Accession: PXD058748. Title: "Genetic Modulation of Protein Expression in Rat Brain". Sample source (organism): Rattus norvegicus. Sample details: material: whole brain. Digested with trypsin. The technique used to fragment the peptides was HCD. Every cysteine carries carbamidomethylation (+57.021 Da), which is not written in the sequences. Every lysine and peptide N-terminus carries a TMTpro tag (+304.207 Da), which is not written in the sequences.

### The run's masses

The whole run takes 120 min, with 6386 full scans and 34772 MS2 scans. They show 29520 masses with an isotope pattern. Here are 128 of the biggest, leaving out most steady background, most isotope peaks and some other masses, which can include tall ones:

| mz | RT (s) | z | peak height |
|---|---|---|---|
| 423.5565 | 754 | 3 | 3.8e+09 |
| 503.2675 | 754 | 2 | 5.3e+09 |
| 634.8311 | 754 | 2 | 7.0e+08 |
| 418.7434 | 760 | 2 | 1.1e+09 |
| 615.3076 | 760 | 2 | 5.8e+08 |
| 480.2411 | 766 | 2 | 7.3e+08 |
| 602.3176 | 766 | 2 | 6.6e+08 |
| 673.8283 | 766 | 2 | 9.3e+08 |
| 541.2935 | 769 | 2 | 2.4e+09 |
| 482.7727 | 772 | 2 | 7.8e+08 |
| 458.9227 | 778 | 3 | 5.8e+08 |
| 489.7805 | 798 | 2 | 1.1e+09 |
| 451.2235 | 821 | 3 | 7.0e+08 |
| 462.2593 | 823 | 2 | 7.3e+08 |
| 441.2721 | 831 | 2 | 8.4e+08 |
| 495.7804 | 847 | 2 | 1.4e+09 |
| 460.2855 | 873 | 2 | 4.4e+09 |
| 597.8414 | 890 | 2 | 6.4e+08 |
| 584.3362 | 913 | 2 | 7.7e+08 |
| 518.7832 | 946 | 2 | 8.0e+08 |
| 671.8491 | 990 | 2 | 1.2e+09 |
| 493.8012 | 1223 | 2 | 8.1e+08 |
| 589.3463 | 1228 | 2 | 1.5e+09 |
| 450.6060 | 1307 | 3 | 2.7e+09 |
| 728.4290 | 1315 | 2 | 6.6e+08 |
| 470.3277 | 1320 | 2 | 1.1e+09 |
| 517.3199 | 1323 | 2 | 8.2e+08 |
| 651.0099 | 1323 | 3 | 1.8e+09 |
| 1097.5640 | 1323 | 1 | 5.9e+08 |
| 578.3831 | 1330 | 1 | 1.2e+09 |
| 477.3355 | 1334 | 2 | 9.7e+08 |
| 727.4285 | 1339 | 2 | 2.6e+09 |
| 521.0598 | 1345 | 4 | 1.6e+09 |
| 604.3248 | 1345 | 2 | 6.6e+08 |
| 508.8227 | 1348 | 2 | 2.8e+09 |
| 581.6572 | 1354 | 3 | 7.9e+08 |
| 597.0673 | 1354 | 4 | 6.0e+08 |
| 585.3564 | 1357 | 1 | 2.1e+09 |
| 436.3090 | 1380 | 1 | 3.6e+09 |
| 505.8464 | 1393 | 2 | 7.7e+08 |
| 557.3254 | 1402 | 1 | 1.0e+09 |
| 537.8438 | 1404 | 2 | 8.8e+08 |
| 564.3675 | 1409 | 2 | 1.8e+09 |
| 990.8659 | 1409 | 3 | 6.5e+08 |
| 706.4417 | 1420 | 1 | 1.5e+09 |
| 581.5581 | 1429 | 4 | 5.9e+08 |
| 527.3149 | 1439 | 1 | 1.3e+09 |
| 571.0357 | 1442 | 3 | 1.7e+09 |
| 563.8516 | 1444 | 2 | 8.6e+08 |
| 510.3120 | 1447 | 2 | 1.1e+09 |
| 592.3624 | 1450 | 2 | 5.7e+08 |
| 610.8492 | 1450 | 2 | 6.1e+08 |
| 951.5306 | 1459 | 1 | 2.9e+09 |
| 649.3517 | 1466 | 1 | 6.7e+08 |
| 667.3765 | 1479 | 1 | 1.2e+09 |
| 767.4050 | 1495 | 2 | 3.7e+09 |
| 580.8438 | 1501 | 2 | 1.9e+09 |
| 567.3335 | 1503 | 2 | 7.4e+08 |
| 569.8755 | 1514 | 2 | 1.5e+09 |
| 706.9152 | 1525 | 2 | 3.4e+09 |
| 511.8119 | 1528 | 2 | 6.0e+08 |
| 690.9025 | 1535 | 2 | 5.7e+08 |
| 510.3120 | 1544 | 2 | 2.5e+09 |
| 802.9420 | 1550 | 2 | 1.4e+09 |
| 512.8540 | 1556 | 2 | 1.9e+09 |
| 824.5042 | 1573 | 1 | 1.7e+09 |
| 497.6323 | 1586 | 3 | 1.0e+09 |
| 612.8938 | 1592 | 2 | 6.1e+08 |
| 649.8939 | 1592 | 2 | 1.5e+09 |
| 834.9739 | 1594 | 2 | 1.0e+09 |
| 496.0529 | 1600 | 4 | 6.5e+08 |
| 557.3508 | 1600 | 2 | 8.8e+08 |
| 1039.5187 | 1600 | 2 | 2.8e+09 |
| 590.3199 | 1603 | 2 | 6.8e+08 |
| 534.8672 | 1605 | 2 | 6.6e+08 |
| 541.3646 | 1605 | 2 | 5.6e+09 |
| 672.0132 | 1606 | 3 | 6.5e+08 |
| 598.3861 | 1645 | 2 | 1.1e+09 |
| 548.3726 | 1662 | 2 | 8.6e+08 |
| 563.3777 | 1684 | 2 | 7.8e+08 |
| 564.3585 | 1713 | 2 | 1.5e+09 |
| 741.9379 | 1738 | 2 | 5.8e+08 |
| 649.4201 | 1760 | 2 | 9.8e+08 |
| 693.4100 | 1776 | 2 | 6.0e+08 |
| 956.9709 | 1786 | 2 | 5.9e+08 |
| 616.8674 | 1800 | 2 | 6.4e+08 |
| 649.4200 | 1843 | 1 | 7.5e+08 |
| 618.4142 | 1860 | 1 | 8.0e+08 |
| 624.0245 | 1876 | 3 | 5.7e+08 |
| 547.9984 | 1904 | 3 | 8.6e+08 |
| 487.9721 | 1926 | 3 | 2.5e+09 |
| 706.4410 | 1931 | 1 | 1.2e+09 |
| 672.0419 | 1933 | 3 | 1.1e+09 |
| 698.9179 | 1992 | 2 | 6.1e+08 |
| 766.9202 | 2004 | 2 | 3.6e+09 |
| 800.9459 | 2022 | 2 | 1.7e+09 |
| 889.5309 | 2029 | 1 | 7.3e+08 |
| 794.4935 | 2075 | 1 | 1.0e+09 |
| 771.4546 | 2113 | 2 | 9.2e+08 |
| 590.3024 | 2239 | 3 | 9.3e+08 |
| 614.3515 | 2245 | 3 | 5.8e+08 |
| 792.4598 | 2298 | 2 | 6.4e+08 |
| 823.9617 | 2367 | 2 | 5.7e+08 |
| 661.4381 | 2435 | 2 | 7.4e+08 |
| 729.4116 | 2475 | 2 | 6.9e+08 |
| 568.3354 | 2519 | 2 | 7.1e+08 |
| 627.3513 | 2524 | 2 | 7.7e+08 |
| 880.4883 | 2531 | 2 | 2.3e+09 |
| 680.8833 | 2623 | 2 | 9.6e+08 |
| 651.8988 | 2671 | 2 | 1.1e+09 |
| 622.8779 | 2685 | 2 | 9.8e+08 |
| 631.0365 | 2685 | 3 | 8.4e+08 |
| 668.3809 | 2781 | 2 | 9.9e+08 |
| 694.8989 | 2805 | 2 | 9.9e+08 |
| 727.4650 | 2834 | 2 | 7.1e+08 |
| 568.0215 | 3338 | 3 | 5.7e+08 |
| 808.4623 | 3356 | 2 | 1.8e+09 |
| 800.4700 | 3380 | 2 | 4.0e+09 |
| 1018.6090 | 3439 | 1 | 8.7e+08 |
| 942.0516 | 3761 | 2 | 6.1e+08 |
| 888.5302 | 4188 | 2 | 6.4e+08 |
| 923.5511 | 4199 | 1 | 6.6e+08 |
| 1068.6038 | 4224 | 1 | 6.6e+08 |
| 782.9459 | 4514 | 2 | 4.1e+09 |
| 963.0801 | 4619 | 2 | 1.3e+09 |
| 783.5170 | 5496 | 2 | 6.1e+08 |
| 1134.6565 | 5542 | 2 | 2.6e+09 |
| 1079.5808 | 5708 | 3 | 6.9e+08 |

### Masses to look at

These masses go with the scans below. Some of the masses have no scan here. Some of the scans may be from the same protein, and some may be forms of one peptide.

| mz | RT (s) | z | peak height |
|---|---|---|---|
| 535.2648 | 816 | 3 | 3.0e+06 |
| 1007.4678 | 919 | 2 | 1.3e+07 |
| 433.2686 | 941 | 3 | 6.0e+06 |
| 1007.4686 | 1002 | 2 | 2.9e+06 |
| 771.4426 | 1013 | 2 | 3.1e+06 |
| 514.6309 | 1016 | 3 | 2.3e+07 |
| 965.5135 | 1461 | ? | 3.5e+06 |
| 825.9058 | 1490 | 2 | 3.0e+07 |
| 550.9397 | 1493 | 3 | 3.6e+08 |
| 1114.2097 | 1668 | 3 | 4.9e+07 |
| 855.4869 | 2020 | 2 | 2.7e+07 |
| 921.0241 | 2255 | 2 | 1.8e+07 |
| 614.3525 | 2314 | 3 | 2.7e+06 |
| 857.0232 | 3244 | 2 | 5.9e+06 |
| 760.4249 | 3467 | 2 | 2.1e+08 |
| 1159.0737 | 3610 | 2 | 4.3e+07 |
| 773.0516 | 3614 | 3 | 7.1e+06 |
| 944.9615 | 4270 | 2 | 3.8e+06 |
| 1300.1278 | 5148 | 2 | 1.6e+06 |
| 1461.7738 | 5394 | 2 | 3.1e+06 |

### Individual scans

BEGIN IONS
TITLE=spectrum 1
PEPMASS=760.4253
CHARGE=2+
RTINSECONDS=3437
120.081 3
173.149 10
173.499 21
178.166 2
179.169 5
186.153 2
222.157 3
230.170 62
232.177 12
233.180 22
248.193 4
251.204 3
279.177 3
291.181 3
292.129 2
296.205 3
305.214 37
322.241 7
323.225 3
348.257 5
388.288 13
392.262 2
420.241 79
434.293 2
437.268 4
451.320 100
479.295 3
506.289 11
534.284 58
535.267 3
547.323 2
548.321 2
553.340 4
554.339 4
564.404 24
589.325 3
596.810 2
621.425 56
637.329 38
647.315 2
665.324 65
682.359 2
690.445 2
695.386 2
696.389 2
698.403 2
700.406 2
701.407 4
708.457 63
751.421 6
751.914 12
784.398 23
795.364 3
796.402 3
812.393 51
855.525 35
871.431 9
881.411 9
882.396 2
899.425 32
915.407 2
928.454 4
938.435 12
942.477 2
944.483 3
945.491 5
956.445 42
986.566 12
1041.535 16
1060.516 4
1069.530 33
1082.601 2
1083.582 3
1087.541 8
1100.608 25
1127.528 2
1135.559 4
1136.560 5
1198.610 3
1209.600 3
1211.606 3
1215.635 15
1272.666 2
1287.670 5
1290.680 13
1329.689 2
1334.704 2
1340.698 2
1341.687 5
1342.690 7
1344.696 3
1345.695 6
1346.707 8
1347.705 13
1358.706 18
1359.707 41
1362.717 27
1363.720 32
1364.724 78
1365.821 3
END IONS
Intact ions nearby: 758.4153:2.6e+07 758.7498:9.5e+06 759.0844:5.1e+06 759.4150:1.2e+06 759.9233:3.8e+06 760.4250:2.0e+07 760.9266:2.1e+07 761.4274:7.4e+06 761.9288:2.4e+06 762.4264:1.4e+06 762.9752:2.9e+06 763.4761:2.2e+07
Peak annotations: 120.081: immonium F, 292.129: FSG internal, 305.214: tag ion, 420.241: b1, 434.293: y1-17, 451.320: y1, 506.289: a2, 534.284: b2, 564.404: y2, 621.425: y3, 637.329: a3, 647.315: b3-18, 665.324: b3, 690.445: y4-18, 708.457: y4, 751.421: precursor-18^2+, 751.914: precursor-17^2+, 784.398: a4, 795.364: b4-17, 812.393: b4, 855.525: y5, 871.431: a5, 881.411: b5-18, 882.396: b5-17, 899.425: b5, 928.454: a6, 938.435: b6-18, 956.445: b6, 986.566: y6, 1041.535: a7, 1069.530: b7, 1082.601: y7-18, 1083.582: y7-17, 1100.608: y7
Ranking: {"DNMFSGLK": "high, 99%"}
From: Glucose-6-phosphate isomerase (Gpi, Q6P6V0)

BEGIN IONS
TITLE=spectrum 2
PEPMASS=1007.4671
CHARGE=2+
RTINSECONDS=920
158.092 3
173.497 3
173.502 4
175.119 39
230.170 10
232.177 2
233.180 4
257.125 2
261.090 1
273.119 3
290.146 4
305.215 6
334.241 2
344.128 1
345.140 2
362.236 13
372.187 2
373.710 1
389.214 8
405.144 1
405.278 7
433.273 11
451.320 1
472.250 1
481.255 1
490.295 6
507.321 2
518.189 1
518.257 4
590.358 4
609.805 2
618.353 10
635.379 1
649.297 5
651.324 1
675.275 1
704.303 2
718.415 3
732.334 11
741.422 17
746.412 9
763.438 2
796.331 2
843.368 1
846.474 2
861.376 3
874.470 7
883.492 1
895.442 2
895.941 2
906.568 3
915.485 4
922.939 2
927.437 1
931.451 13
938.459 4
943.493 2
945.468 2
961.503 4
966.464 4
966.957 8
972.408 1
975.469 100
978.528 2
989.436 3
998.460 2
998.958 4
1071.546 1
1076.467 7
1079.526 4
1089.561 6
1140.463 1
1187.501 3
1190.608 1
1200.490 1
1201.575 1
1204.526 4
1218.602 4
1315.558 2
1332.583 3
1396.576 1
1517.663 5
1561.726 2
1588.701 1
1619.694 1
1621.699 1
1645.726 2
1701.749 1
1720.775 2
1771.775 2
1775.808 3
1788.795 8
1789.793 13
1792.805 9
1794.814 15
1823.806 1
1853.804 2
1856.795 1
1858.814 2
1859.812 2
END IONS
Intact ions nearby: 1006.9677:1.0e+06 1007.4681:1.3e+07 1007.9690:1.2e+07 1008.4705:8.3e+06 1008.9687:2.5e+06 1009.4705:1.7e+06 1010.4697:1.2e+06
Peak annotations: 158.092: y1-17, 175.119: y1, 257.125: AGQ internal, 273.119: y2-17, 290.146: y2, 305.215: tag ion, 334.241: a1, 345.140: SQE internal, 362.236: b1, 372.187: y3-17, 389.214: y3, 405.144: QEM[Oxidation] internal, 405.278: a2, 433.273: b2, 490.295: b3, 518.257: y4, 590.358: a4, 618.353: b4, 649.297: y5, 718.415: a5, 732.334: y6-64, 746.412: b5, 796.331: y6, 846.474: a6, 861.376: y7-64, 874.470: b6, 943.493: b7-18, 961.503: b7, 975.469: precursor-64^2+, 989.436: y8-64, 998.460: precursor-18^2+, 998.958: precursor-17^2+, 1071.546: b8-18, 1076.467: y9-64, 1089.561: b8, 1140.463: y9, 1190.608: a9, 1201.575: b9-17, 1204.526: y10-64, 1218.602: b9, 1332.583: y11-64, 1396.576: y11, 1517.663: y13-64, 1561.726: b12-64, 1588.701: y14-64, 1775.808: b14-64
Ranking: {"GAGQQQSQEM[Oxidation]MEVDR": "fairly high, 95%"}
From: Protein phosphatase 1 regulatory subunit 7 (Ppp1r7, Q5HZV9)

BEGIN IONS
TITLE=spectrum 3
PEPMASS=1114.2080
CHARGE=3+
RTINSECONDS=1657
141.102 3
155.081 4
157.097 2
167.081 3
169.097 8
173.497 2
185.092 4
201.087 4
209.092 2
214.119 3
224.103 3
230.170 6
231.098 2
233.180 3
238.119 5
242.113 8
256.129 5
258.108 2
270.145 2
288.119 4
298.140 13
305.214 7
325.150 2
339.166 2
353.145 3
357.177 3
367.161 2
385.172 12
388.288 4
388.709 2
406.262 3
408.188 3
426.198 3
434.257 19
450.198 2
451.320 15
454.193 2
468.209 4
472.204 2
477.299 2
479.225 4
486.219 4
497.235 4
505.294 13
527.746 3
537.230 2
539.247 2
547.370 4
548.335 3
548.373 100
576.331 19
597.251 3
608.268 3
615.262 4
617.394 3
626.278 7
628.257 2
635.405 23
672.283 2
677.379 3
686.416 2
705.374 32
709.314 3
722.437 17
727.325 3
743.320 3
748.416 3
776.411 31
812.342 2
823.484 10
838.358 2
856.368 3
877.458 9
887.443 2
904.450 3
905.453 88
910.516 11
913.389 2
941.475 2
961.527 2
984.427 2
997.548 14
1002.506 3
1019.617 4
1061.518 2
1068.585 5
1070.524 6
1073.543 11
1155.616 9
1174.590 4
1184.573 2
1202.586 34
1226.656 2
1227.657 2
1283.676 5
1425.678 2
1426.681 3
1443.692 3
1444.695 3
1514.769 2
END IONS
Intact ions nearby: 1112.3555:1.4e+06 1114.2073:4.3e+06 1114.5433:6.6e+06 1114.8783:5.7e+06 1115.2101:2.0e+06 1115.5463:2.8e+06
Peak annotations: 141.102: PA-28 internal, 155.081: PG internal, 157.097: SP-28 internal, 167.081: SP-18 internal, 169.097: PA internal, 185.092: SP internal, 201.087: AE internal, 224.103: PGS-18 internal, 231.098: ET internal, 238.119: PSA-18 internal, 242.113: PGS internal, 256.129: PSA internal, 258.108: EGA internal, 288.119: SAE internal, 298.140: AEP internal, 305.214: tag ion, 339.166: PGSP internal, 385.172: PSAE internal, 406.262: a1, 426.198: PGSPS internal, 434.257: b1, 451.320: y1, 477.299: a2, 486.219: PSAET internal, 497.235: PGSPSA internal, 505.294: b2, 539.247: PAEPGS internal, 548.335: a3, 548.373: y2, 576.331: b3, 615.262: PSAETE internal, 617.394: y3-18, 635.405: y3, 677.379: a4, 705.374: b4, 722.437: y4, 748.416: a5, 776.411: b5, 823.484: y5, 877.458: a6, 887.443: b6-18, 905.453: b6, 910.516: y6, 997.548: y7, 1002.506: b7, 1061.518: y20-17^2+, 1068.585: y8, 1073.543: b8, 1155.616: y9, 1174.590: a9, 1184.573: b9-18, 1202.586: b9, 1226.656: y10, 1227.657: y10 M+1, 1283.676: y11, 1425.678: b12-18, 1426.681: b12-18 M+1, 1443.692: b12, 1444.695: b12 M+1
Ranking: {"EAAEAEPAEPGSPSAETEGASASSTSSPK": "high, 99%"}
From: Myristoylated alanine-rich C-kinase substrate (Marcks, P30009)

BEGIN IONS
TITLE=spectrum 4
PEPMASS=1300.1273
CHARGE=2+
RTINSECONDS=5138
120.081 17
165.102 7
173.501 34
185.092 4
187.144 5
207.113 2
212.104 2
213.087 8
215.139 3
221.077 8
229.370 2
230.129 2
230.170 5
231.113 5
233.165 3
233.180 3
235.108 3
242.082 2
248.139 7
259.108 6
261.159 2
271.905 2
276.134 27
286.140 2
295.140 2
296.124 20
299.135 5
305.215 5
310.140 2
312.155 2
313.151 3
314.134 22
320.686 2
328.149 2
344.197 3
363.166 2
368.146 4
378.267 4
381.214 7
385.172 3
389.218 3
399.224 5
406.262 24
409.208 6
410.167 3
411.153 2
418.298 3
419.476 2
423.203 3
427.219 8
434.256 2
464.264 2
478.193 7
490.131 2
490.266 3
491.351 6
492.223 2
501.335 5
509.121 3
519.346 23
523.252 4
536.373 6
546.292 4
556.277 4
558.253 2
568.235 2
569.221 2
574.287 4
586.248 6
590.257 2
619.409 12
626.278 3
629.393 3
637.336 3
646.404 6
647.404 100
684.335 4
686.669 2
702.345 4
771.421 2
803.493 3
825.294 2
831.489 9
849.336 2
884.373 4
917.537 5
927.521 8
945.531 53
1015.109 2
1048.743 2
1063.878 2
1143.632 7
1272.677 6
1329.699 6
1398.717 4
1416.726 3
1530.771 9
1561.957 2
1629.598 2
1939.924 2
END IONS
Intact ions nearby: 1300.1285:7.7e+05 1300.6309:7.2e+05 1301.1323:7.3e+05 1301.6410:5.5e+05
Peak annotations: 120.081: immonium F, 185.092: PS internal, 187.144: TL-28 internal, 207.113: FS-28 internal, 212.104: NP internal, 213.087: PD internal, 215.139: TL internal, 221.077: y2, 233.165: LF-28 internal, 235.108: FS internal, 248.139: FQ-28 internal, 261.159: LF internal, 276.134: FQ internal, 295.140: QPS-18 internal, 296.124: PDT-18 internal, 299.135: PSN internal, 305.215: tag ion, 310.140: PTE-18 internal, 313.151: QPS internal, 314.134: PDT internal, 328.149: PTE internal, 363.166: QFS internal, 368.146: y3, 378.267: a1, 385.172: PTEG internal, 389.218: LFQ internal, 406.262: b1, 423.203: FQF internal, 427.219: PDTL internal, 478.193: y4-18, 490.266: TLFQ internal, 491.351: a2, 501.335: b2-18, 519.346: b2, 574.287: PDTLF internal, 586.248: PTEGSN internal, 619.409: a3, 626.278: PSNPTE internal, 629.393: b3-18, 647.404: b3, 702.345: PDTLFQ internal, 803.493: a5, 831.489: b5, 917.537: a6, 927.521: b6-18, 945.531: b6, 1143.632: b8, 1272.677: b9, 1329.699: b10, 1398.717: b11-18, 1416.726: b11, 1530.771: b12
Ranking: {"TLQPSNPTEGSNPDTLFQFSD": "high, 99%"}
From: Ribosomal protein S6 kinase (Rps6ka5, D3ZY17)

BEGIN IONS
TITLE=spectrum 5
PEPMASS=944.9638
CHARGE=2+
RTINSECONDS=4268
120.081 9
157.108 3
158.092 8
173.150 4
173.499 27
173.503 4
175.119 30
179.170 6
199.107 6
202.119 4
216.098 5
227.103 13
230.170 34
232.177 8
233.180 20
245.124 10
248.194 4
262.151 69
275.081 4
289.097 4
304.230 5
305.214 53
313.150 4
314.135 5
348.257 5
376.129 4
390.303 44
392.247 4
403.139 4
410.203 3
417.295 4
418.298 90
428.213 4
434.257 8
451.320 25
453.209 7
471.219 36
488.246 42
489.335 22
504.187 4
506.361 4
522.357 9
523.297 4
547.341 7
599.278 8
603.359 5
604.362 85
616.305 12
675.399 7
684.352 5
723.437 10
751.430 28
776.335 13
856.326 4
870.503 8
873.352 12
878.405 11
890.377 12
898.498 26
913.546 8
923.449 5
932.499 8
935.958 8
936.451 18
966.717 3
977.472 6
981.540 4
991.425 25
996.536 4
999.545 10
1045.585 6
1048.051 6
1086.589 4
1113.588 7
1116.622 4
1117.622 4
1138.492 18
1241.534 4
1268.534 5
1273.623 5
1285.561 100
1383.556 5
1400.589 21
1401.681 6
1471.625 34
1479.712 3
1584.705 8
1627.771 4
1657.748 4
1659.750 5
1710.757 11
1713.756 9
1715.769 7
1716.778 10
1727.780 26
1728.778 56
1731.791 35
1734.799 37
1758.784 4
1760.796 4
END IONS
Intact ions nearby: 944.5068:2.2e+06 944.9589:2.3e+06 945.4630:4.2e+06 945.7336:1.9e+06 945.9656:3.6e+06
Peak annotations: 120.081: immonium F, 157.108: y1-18, 158.092: y1-17, 175.119: y1, 199.107: PE-28 internal, 216.098: TN internal, 227.103: PE internal, 245.124: y2-17, 262.151: y2, 275.081: NC internal, 289.097: CQ internal, 305.214: tag ion, 314.135: PES internal, 376.129: TNC internal, 390.303: a1, 403.139: NCQ internal, 418.298: b1, 471.219: y4-17, 488.246: y4, 489.335: b2, 504.187: TNCQ internal, 599.278: y5-17, 604.362: b3, 616.305: y5, 723.437: a4, 751.430: b4, 776.335: y6, 870.503: a5, 873.352: y7-17, 890.377: y7, 898.498: b5, 935.958: precursor-18^2+, 936.451: precursor-17^2+, 981.540: b6-18, 991.425: y8, 999.545: b6, 1113.588: b7, 1138.492: y9, 1268.534: y10-17, 1273.623: b8, 1285.561: y10, 1383.556: y11-17, 1400.589: y11, 1401.681: b9, 1471.625: y12, 1627.771: b11
Ranking: {"LADFFTNCQPESR": "high, 99%"}
From: GDNF family receptor alpha-1 (Gfra1, Q62997)

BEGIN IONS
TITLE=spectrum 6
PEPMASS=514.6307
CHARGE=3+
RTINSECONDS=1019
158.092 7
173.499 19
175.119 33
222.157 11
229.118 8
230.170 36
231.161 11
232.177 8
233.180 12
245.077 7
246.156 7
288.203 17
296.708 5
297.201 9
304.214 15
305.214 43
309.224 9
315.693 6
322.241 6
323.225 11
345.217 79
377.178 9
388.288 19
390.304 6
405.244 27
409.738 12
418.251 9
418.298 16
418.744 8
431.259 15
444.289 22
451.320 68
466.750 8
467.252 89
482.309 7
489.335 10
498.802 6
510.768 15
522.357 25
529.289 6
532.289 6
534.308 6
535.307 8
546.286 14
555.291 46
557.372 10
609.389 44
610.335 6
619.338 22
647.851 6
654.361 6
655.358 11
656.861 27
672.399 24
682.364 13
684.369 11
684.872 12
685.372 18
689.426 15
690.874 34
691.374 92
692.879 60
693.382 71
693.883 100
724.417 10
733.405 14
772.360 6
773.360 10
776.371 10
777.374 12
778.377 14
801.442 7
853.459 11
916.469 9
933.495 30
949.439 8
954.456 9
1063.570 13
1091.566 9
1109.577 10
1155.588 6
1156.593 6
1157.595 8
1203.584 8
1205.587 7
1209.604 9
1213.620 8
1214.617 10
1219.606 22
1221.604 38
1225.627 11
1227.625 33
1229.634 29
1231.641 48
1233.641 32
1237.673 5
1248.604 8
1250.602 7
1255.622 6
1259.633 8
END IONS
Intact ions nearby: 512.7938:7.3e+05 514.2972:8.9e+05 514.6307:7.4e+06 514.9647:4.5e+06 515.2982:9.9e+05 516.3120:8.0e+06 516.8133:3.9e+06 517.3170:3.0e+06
Peak annotations: 231.161: b1^2+, 305.214: tag ion, 345.217: b3^2+, 409.738: b4^2+, 451.320: y1, 467.252: b5^2+, 510.768: b6^2+, 522.357: y2, 546.286: b7^2+, 557.372: b2-17, 609.389: y3, 672.399: b3-17, 689.426: b3, 724.417: y4, 801.442: b4-17, 853.459: y5, 916.469: b5-17, 933.495: b5, 1063.570: a7, 1091.566: b7
Ranking: {"RLDEDSAK": "high, 99%"}
From: Liprin-alpha-3 (Ppfia3, Q91Z79)

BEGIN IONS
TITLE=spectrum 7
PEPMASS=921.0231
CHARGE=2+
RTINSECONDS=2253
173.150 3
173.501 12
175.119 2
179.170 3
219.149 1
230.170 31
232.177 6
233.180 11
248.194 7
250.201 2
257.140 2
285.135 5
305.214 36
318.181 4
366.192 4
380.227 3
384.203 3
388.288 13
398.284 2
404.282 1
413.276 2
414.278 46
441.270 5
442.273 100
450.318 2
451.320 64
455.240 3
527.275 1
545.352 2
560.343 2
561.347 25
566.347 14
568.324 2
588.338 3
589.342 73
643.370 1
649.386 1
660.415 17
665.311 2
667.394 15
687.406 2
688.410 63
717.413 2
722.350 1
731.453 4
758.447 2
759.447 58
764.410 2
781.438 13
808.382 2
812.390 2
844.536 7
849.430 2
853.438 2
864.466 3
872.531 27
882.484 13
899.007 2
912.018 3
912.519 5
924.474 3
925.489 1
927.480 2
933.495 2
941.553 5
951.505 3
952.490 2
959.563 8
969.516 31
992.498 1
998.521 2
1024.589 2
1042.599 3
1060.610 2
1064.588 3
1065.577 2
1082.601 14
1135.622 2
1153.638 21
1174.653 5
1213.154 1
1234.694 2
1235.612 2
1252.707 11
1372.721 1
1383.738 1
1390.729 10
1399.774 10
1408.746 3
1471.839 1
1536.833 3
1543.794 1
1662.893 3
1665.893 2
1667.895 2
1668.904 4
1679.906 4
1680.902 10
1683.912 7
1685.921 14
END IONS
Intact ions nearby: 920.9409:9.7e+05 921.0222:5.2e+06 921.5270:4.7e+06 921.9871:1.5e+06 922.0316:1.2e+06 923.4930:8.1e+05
Peak annotations: 305.214: tag ion, 318.181: FVA internal, 414.278: a1, 442.273: b1, 451.320: y1, 561.347: a2, 566.347: y2, 589.342: b2, 649.386: y3-18, 660.415: a3, 667.394: y3, 688.410: b3, 731.453: a4, 759.447: b4, 764.410: y4-17, 781.438: y4, 844.536: a5, 872.531: b5, 882.484: y5, 912.018: precursor-18^2+, 912.519: precursor-17^2+, 941.553: b6-18, 951.505: y6-18, 952.490: y6-17, 959.563: b6, 969.516: y6, 1042.599: b7-18, 1060.610: b7, 1064.588: y7-18, 1065.577: y7-17, 1082.601: y7, 1135.622: y8-18, 1153.638: y8, 1174.653: b8, 1234.694: y9-18, 1252.707: y9, 1372.721: b10-18, 1390.729: b10, 1399.774: y10
Ranking: {"HFVALSTNTDK": "high, 99%"}
From: Glucose-6-phosphate isomerase (Gpi, Q6P6V0)

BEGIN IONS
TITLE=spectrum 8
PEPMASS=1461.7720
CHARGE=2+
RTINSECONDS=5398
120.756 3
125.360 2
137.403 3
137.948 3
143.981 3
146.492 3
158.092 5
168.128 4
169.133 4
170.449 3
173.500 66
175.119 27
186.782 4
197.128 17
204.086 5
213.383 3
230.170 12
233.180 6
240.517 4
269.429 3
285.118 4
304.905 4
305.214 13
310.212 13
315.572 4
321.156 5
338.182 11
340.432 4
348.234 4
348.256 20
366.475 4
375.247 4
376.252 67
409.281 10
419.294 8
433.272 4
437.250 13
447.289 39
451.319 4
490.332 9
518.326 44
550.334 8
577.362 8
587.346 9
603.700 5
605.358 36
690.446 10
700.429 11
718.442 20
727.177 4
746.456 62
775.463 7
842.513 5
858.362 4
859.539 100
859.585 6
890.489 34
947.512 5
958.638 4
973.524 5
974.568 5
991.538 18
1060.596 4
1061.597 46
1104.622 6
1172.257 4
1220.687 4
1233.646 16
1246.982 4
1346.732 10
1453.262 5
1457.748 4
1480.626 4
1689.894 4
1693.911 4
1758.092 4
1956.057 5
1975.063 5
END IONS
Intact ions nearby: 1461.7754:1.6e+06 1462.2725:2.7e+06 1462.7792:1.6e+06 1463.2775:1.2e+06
Peak annotations: 158.092: y1-17, 169.133: PV-28 internal, 175.119: y1, 197.128: PV internal, 305.214: tag ion, 310.212: IPV internal, 321.156: y2-17, 338.182: y2, 348.256: a1, 376.252: b1, 409.281: PVIV internal, 419.294: a2, 437.250: y3, 447.289: b2, 490.332: a3, 518.326: b3, 550.334: y4, 577.362: a4, 587.346: b4-18, 605.358: b4, 690.446: a5, 700.429: b5-18, 718.442: b5, 746.456: y6, 775.463: b6, 842.513: y7-17, 859.539: y7, 890.489: b7, 973.524: b8-18, 974.568: y8, 991.538: b8, 1061.597: y9, 1104.622: b9, 1233.646: y11, 1346.732: y12, 1453.262: precursor-17^2+, 1689.894: b14
Ranking: {"AAASLGDTLSEQQLGDSDIPVIVYR": "high, 99%"}
From: Arf-GAP with Rho-GAP domain, ANK repeat and PH domain-containing protein 1 (Arap1, A0A8I6AQA1)

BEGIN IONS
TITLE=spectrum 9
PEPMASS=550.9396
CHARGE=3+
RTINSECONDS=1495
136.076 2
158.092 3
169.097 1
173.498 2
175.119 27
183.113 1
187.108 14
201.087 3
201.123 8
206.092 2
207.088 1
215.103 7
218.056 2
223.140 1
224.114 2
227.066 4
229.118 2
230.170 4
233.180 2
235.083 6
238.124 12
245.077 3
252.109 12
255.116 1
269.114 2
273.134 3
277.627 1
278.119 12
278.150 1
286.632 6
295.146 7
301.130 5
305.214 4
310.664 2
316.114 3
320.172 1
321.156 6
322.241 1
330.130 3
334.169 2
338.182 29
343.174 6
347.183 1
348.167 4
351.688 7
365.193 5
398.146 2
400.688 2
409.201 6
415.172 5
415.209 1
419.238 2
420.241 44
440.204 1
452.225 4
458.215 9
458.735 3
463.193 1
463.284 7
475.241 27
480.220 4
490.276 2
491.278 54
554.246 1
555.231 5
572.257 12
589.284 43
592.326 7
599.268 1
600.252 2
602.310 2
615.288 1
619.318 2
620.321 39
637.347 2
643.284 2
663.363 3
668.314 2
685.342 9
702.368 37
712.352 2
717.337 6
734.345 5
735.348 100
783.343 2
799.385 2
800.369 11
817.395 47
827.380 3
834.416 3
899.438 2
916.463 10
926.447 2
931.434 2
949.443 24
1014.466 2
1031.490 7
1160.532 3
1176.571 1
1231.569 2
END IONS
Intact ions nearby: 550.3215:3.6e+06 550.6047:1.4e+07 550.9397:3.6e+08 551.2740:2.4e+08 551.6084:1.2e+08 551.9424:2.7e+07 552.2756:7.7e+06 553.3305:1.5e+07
Peak annotations: 136.076: immonium Y, 158.092: y1-17, 175.119: y1, 187.108: DV-28 internal, 201.087: AE internal, 201.123: DL-28 internal, 215.103: DV internal, 224.114: NH-28 internal, 227.066: ED-18 internal, 229.118: DL internal, 238.124: y3^2+, 245.077: ED internal, 252.109: NH internal, 273.134: HY-28 internal, 286.632: y4-17^2+, 295.146: y4^2+, 301.130: HY internal, 305.214: tag ion, 316.114: AED internal, 320.172: y2-18, 321.156: y2-17, 330.130: DVD internal, 338.182: y2, 343.174: y5-17^2+, 351.688: y5^2+, 365.193: LNH internal, 400.688: y6-17^2+, 409.201: y6^2+, 415.172: NHY internal, 420.241: b1, 458.215: y3-17, 458.735: y7^2+, 463.284: a2, 475.241: y3, 480.220: DLNH internal, 491.278: b2, 572.257: y4-17, 589.284: y4, 592.326: a3, 602.310: b3-18, 620.321: b3, 685.342: y5-17, 702.368: y5, 717.337: b4-18, 735.348: b4, 799.385: y6-18, 800.369: y6-17, 817.395: y6, 834.416: b5, 899.438: y7-17, 916.463: y7, 931.434: b6-18, 949.443: b6, 1014.466: y8-17, 1031.490: y8, 1160.532: y9, 1176.571: b8, 1231.569: y10
Ranking: {"DAEDVDLNHYR": "high, 99%"}
From: Protein phosphatase 1 regulatory subunit 7 (Ppp1r7, Q5HZV9)

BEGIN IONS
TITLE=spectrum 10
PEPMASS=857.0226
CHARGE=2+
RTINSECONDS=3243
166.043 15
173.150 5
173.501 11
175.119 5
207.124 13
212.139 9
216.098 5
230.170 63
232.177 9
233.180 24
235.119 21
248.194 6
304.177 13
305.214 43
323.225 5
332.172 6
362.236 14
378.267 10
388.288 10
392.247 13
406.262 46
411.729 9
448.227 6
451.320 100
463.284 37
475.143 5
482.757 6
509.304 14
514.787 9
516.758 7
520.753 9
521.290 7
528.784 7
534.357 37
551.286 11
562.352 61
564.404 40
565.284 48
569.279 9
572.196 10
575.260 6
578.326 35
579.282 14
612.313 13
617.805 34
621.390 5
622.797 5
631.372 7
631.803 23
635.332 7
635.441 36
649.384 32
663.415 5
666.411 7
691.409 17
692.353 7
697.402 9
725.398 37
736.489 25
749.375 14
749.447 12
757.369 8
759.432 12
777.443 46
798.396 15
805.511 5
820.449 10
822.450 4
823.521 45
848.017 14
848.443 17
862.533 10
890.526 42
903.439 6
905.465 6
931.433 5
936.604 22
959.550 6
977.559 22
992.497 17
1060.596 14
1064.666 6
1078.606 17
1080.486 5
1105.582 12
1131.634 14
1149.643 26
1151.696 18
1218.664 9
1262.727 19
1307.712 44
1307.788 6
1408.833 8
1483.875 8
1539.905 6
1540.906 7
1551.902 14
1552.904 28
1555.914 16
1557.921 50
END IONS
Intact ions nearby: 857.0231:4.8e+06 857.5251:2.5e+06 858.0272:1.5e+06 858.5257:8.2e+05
Peak annotations: 216.098: SQ internal, 305.214: tag ion, 378.267: a1, 406.262: b1, 451.320: y1, 463.284: b2, 534.357: a3, 562.352: b3, 564.404: y2, 621.390: a4, 631.372: b4-18, 635.441: y3, 649.384: b4, 736.489: y4, 749.447: a5, 759.432: b5-18, 777.443: b5, 805.511: y5-18, 823.521: y5, 848.017: precursor-18^2+, 862.533: a6, 890.526: b6, 936.604: y6, 959.550: b7-18, 977.559: b7, 1060.596: b8-18, 1064.666: y7, 1078.606: b8, 1131.634: b9-18, 1149.643: b9, 1151.696: y8, 1262.727: b10, 1307.788: y10
Ranking: {"TGVSQLSTALK": "high, 99%"}
From: HECT and RLD domain containing E3 ubiquitin protein ligase family member 1 (Herc1, A0A0G2JTT6)

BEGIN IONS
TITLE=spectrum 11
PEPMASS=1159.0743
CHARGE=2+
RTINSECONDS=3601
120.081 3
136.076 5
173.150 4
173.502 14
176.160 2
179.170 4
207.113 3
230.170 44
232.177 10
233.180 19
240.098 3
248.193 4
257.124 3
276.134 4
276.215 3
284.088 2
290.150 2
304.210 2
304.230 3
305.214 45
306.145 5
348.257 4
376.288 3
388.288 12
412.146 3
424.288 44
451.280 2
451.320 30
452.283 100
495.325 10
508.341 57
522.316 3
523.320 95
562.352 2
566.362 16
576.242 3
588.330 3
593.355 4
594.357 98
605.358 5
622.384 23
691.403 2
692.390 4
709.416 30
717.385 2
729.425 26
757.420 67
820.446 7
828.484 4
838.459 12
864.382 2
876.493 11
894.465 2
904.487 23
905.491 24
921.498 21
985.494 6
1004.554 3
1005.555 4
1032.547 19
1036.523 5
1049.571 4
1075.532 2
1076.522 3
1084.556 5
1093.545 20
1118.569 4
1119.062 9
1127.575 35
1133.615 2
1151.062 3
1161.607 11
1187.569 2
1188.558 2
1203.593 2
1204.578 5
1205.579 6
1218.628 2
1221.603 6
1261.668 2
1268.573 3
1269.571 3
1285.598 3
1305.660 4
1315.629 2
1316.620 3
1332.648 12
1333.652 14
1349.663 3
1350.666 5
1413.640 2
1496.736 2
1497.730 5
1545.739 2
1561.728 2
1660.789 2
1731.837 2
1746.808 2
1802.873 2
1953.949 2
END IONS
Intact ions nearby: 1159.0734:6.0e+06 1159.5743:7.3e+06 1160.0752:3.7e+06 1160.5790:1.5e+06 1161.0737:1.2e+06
Peak annotations: 120.081: immonium F, 136.076: immonium Y, 257.124: QQ internal, 276.134: FQ internal, 305.214: tag ion, 306.145: AAY internal, 424.288: a1, 451.320: y1, 452.283: b1, 495.325: a2, 508.341: y2, 523.320: b2, 566.362: a3, 594.357: b3, 605.358: y3-17, 622.384: y3, 691.403: y4-18, 692.390: y4-17, 709.416: y4, 729.425: a4, 757.420: b4, 820.446: y5-18, 838.459: y5, 876.493: a5, 904.487: b5, 905.491: b5 M+1, 921.498: y6-64, 985.494: y6, 1004.554: a6, 1032.547: b6, 1036.523: y7-64, 1093.545: y8-64, 1221.603: y9-64, 1268.573: y9-17, 1269.571: y9-17 M+1, 1285.598: y9, 1315.629: b9-17, 1332.648: b9, 1333.652: b9 M+1, 1349.663: y10-64, 1350.666: y10-64 M+1, 1496.736: y11-64
Ranking: {"FAAYFQQGDM[Oxidation]ESNGK": "high, 99%"}
From: Glucose-6-phosphate isomerase (Gpi, Q6P6V0)

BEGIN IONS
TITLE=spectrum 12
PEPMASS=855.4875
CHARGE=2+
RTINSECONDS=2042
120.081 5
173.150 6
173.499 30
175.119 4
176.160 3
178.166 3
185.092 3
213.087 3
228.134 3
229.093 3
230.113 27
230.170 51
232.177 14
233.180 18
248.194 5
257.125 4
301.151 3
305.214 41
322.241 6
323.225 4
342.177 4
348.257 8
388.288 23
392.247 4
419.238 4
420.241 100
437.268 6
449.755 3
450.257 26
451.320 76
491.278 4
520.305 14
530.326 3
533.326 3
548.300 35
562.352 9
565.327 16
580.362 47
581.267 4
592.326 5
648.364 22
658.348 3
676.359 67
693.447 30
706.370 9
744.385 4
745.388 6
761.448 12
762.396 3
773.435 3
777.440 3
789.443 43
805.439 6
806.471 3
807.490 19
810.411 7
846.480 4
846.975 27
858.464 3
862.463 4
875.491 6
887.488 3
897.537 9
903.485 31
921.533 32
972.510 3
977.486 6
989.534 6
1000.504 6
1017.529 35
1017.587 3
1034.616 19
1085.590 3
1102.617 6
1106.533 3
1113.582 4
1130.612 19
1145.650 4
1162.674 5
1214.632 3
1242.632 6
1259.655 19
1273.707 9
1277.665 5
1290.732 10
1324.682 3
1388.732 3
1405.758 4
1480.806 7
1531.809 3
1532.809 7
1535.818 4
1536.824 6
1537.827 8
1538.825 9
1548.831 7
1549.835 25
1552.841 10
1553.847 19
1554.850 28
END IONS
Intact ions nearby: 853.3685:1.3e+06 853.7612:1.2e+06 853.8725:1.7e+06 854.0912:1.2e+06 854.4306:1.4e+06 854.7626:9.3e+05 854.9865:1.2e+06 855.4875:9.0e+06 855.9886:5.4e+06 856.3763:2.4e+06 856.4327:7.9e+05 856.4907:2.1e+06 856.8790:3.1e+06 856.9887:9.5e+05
Peak annotations: 228.134: LN internal, 229.093: NN internal, 257.125: QQ internal, 305.214: tag ion, 342.177: LNN internal, 392.247: a1, 420.241: b1, 451.320: y1, 520.305: a2, 548.300: b2, 562.352: y2-18, 580.362: y2, 648.364: a3, 658.348: b3-18, 676.359: b3, 693.447: y3, 761.448: a4, 789.443: b4, 807.490: y4, 846.480: precursor-18^2+, 846.975: precursor-17^2+, 875.491: a5, 903.485: b5, 921.533: y5, 989.534: a6, 1000.504: b6-17, 1017.529: b6, 1017.587: y6-17, 1034.616: y6, 1102.617: a7, 1113.582: b7-17, 1130.612: b7, 1145.650: y7-17, 1162.674: y7, 1242.632: b8-17, 1259.655: b8, 1273.707: y8-17, 1290.732: y8
Ranking: {"DQQLNNLEK": "high, 99%"}
From: Inward rectifier potassium channel 16 (Kcnj16, P52191)

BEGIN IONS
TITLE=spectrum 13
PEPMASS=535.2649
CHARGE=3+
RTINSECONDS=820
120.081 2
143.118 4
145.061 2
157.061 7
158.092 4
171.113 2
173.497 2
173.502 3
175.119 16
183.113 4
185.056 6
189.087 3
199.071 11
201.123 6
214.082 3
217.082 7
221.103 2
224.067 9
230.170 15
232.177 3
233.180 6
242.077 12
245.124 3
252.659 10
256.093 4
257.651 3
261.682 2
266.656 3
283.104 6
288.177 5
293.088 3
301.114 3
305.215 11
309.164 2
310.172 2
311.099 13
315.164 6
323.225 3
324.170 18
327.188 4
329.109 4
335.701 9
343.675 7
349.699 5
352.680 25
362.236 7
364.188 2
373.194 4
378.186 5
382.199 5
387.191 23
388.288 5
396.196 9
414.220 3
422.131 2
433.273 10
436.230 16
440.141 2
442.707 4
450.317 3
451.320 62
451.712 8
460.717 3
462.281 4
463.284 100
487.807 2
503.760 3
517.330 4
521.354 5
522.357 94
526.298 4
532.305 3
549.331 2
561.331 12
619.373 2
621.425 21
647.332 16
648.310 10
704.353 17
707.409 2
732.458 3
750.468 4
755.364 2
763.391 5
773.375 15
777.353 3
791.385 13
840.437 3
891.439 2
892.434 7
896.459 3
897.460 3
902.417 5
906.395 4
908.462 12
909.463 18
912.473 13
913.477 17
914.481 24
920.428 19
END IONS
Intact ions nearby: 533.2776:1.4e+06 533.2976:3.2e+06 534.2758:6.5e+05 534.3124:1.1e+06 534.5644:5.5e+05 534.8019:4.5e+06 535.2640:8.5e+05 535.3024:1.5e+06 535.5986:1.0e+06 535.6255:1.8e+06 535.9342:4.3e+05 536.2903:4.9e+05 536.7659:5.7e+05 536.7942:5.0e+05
Peak annotations: 120.081: immonium F, 158.092: y1-17, 175.119: y1, 305.215: tag ion, 349.699: b3^2+, 414.220: b4^2+, 433.273: b1, 436.230: y4, 561.331: b2, 648.310: y6, 777.353: y7, 906.395: y8
Ranking: {"QQHEEPDGGFR": "fairly high, 90%"}
From: Protein phosphatase 1 regulatory subunit (Ppp1r12c, A0A0G2K4R1)

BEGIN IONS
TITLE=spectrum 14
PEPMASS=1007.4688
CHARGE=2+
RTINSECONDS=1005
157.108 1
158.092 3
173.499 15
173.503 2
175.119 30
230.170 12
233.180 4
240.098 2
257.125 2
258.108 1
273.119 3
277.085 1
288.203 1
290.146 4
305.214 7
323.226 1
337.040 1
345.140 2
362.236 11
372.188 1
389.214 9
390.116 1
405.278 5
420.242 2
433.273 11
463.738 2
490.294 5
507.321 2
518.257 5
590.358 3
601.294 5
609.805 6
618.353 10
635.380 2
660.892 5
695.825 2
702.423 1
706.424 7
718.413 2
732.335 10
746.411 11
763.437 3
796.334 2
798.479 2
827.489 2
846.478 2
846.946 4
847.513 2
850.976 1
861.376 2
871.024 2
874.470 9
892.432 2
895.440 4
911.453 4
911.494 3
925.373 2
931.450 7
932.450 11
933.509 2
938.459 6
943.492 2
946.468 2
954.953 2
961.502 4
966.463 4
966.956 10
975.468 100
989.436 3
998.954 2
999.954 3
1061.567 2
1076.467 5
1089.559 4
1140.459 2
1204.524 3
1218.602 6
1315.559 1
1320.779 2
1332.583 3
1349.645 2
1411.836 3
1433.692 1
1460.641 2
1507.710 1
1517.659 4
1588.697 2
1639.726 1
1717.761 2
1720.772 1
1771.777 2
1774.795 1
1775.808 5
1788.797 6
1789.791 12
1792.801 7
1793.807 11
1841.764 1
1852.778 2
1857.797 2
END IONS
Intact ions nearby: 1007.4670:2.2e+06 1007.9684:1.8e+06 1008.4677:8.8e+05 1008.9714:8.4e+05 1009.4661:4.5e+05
The same precursor as scan 2. A modification may sit on another residue here, which would move the fragments between the two sites. Recurring here: scan 2's b8, b9, y1, y2, y3, y4, y6 and y9.
Peak annotations: 157.108: y1-18, 158.092: y1-17, 175.119: y1, 257.125: AGQ internal, 273.119: y2-17, 290.146: y2, 305.214: tag ion, 345.140: SQE internal, 362.236: b1, 372.188: y3-17, 389.214: y3, 405.278: a2, 433.273: b2, 490.294: b3, 518.257: y4, 590.358: a4, 601.294: y5-64, 618.353: b4, 718.413: a5, 732.335: y6-64, 746.411: b5, 796.334: y6, 846.478: a6, 861.376: y7-64, 874.470: b6, 925.373: y7, 933.509: a7, 943.492: b7-18, 961.502: b7, 975.468: precursor-64^2+, 989.436: y8-64, 998.954: precursor-17^2+, 1061.567: a8, 1076.467: y9-64, 1089.559: b8, 1140.459: y9, 1204.524: y10-64, 1218.602: b9, 1332.583: y11-64, 1349.645: b10, 1460.641: y12-64, 1517.659: y13-64, 1588.697: y14-64, 1775.808: b14-64
Ranking: {"GAGQQQSQEMM[Oxidation]EVDR": "fairly high, 90%", "GAGQQQSQEM[Oxidation]MEVDR": "very low, 10%"}
From: Protein phosphatase 1 regulatory subunit 7 (Ppp1r7, Q5HZV9)

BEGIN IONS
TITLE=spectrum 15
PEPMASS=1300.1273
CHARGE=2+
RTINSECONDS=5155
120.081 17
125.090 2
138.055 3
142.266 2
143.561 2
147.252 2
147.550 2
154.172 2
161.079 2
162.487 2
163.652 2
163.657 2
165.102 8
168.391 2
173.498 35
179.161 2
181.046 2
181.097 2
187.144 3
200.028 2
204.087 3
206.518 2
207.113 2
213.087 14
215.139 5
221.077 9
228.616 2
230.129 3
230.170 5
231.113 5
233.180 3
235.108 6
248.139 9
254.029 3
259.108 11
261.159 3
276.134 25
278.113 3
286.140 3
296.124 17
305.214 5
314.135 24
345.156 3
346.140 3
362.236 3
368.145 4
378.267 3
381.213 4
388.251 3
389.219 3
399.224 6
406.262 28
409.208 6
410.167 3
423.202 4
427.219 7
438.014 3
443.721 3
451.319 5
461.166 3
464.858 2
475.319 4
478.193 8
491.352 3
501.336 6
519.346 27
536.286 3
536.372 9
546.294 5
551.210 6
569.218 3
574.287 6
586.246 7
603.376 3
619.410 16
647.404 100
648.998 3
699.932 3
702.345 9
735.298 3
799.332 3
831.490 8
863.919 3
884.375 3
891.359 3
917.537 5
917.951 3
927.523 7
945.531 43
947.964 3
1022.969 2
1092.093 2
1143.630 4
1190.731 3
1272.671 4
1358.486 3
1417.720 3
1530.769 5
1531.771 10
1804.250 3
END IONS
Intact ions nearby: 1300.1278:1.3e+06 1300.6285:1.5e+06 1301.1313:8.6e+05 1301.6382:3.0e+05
The same precursor as scan 4 and at about the same time. The peaks in common include that scan's b3, b5, b6, b8, b9, b12, y2 and y3.
Peak annotations: 120.081: immonium F, 187.144: TL-28 internal, 207.113: FS-28 internal, 213.087: PD internal, 215.139: TL internal, 221.077: y2, 235.108: FS internal, 248.139: FQ-28 internal, 261.159: LF internal, 276.134: FQ internal, 296.124: PDT-18 internal, 305.214: tag ion, 314.135: PDT internal, 368.145: y3, 378.267: a1, 389.219: LFQ internal, 406.262: b1, 423.202: FQF internal, 427.219: PDTL internal, 478.193: y4-18, 491.352: a2, 501.336: b2-18, 519.346: b2, 536.286: LFQF internal, 574.287: PDTLF internal, 586.246: PTEGSN internal, 619.410: a3, 647.404: b3, 702.345: PDTLFQ internal, 831.490: b5, 917.537: a6, 927.523: b6-18, 945.531: b6, 1143.630: b8, 1272.671: b9, 1530.769: b12
Ranking: {"TLQPSNPTEGSNPDTLFQFSD": "high, 99%"}
From: Ribosomal protein S6 kinase (Rps6ka5, D3ZY17)

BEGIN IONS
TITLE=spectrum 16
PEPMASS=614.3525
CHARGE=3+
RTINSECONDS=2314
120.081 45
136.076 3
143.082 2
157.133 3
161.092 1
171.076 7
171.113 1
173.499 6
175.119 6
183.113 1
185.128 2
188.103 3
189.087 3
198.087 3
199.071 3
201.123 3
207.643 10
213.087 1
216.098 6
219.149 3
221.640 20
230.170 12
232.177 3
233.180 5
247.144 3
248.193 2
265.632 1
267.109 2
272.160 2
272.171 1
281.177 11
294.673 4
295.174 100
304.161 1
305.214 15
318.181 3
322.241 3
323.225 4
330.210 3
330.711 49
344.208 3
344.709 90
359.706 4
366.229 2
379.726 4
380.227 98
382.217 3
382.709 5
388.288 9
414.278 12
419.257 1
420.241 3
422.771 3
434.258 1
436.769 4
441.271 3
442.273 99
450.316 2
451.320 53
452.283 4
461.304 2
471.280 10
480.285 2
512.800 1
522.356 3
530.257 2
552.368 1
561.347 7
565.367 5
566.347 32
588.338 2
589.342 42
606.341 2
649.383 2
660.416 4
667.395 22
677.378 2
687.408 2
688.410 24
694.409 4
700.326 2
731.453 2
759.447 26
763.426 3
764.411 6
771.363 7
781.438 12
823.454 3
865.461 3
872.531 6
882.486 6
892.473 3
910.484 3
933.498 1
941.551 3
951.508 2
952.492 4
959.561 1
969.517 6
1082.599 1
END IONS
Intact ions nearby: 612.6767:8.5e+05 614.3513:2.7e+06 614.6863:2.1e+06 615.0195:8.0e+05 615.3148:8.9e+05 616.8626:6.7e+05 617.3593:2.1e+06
The same neutral mass as scan 7, in a different charge state. The peaks in common include that scan's b6, y1, y2, y3, y4, y5, y6 and y7.
Peak annotations: 120.081: immonium F, 157.133: AL-28 internal, 161.092: ST-28 internal, 171.076: ST-18 internal, 171.113: VA internal, 183.113: LS-18 internal, 185.128: AL internal, 188.103: TN-28 internal, 189.087: ST internal, 198.087: TN-18 internal, 201.123: LS internal, 216.098: TN internal, 219.149: FV-28 internal, 221.640: b1^2+, 247.144: FV internal, 272.160: ALS internal, 295.174: b2^2+, 305.214: tag ion, 318.181: FVA internal, 344.709: b3^2+, 380.227: b4^2+, 382.217: y4-18^2+, 382.709: y4-17^2+, 414.278: a1, 436.769: b5^2+, 442.273: b1, 451.320: y1, 471.280: b6-18^2+, 480.285: b6^2+, 561.347: a2, 566.347: y2, 589.342: b2, 649.383: y3-18, 660.416: a3, 667.395: y3, 688.410: b3, 731.453: a4, 759.447: b4, 763.426: y4-18, 764.411: y4-17, 781.438: y4, 865.461: y5-17, 872.531: b5, 882.486: y5, 941.551: b6-18, 951.508: y6-18, 952.492: y6-17, 959.561: b6, 969.517: y6, 1082.599: y7
Ranking: {"HFVALSTNTDK": "high, 99%"}
From: Glucose-6-phosphate isomerase (Gpi, Q6P6V0)

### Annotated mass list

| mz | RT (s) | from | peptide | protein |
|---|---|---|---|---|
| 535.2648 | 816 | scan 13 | QQHEEPDGGFR | Ppp1r12c |
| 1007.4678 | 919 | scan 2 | GAGQQQSQEM[Oxidation]MEVDR | Ppp1r7 |
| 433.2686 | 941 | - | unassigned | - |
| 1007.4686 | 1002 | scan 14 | GAGQQQSQEMM[Oxidation]EVDR (site uncertain) | Ppp1r7 |
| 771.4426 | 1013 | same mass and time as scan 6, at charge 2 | RLDEDSAK | Ppfia3 |
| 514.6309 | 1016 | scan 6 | RLDEDSAK | Ppfia3 |
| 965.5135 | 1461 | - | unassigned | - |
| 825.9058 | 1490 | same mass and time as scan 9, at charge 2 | DAEDVDLNHYR | Ppp1r7 |
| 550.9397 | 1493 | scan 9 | DAEDVDLNHYR | Ppp1r7 |
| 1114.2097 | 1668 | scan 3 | EAAEAEPAEPGSPSAETEGASASSTSSPK | Marcks |
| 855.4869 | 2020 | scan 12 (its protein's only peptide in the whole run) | DQQLNNLEK | Kcnj16 (rests on one peptide) |
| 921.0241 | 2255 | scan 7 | HFVALSTNTDK | Gpi |
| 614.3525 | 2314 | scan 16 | HFVALSTNTDK | Gpi |
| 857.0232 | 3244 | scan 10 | TGVSQLSTALK | Herc1 |
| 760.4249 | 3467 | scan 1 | DNMFSGLK | Gpi |
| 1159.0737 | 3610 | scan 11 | FAAYFQQGDM[Oxidation]ESNGK | Gpi |
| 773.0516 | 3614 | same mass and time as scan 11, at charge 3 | FAAYFQQGDM[Oxidation]ESNGK | Gpi |
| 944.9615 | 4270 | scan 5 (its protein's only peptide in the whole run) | LADFFTNCQPESR | Gfra1 (rests on one peptide) |
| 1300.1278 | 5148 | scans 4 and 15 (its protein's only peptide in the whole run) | TLQPSNPTEGSNPDTLFQFSD | Rps6ka5 (rests on one peptide) |
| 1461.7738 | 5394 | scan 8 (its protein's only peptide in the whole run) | AAASLGDTLSEQQLGDSDIPVIVYR | Arap1 (rests on one peptide) |

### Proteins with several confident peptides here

- Scans 1, 7, 11 and 16: 3 peptides of Glucose-6-phosphate isomerase (Gpi, Q6P6V0). These scans cover residues 82-89, 242-252 and 348-362 of its 558 residues.
- Scans 2, 9 and 14: 2 peptides of Protein phosphatase 1 regulatory subunit 7 (Ppp1r7, Q5HZV9). These scans cover residues 6-20 and 77-87 of its 360 residues.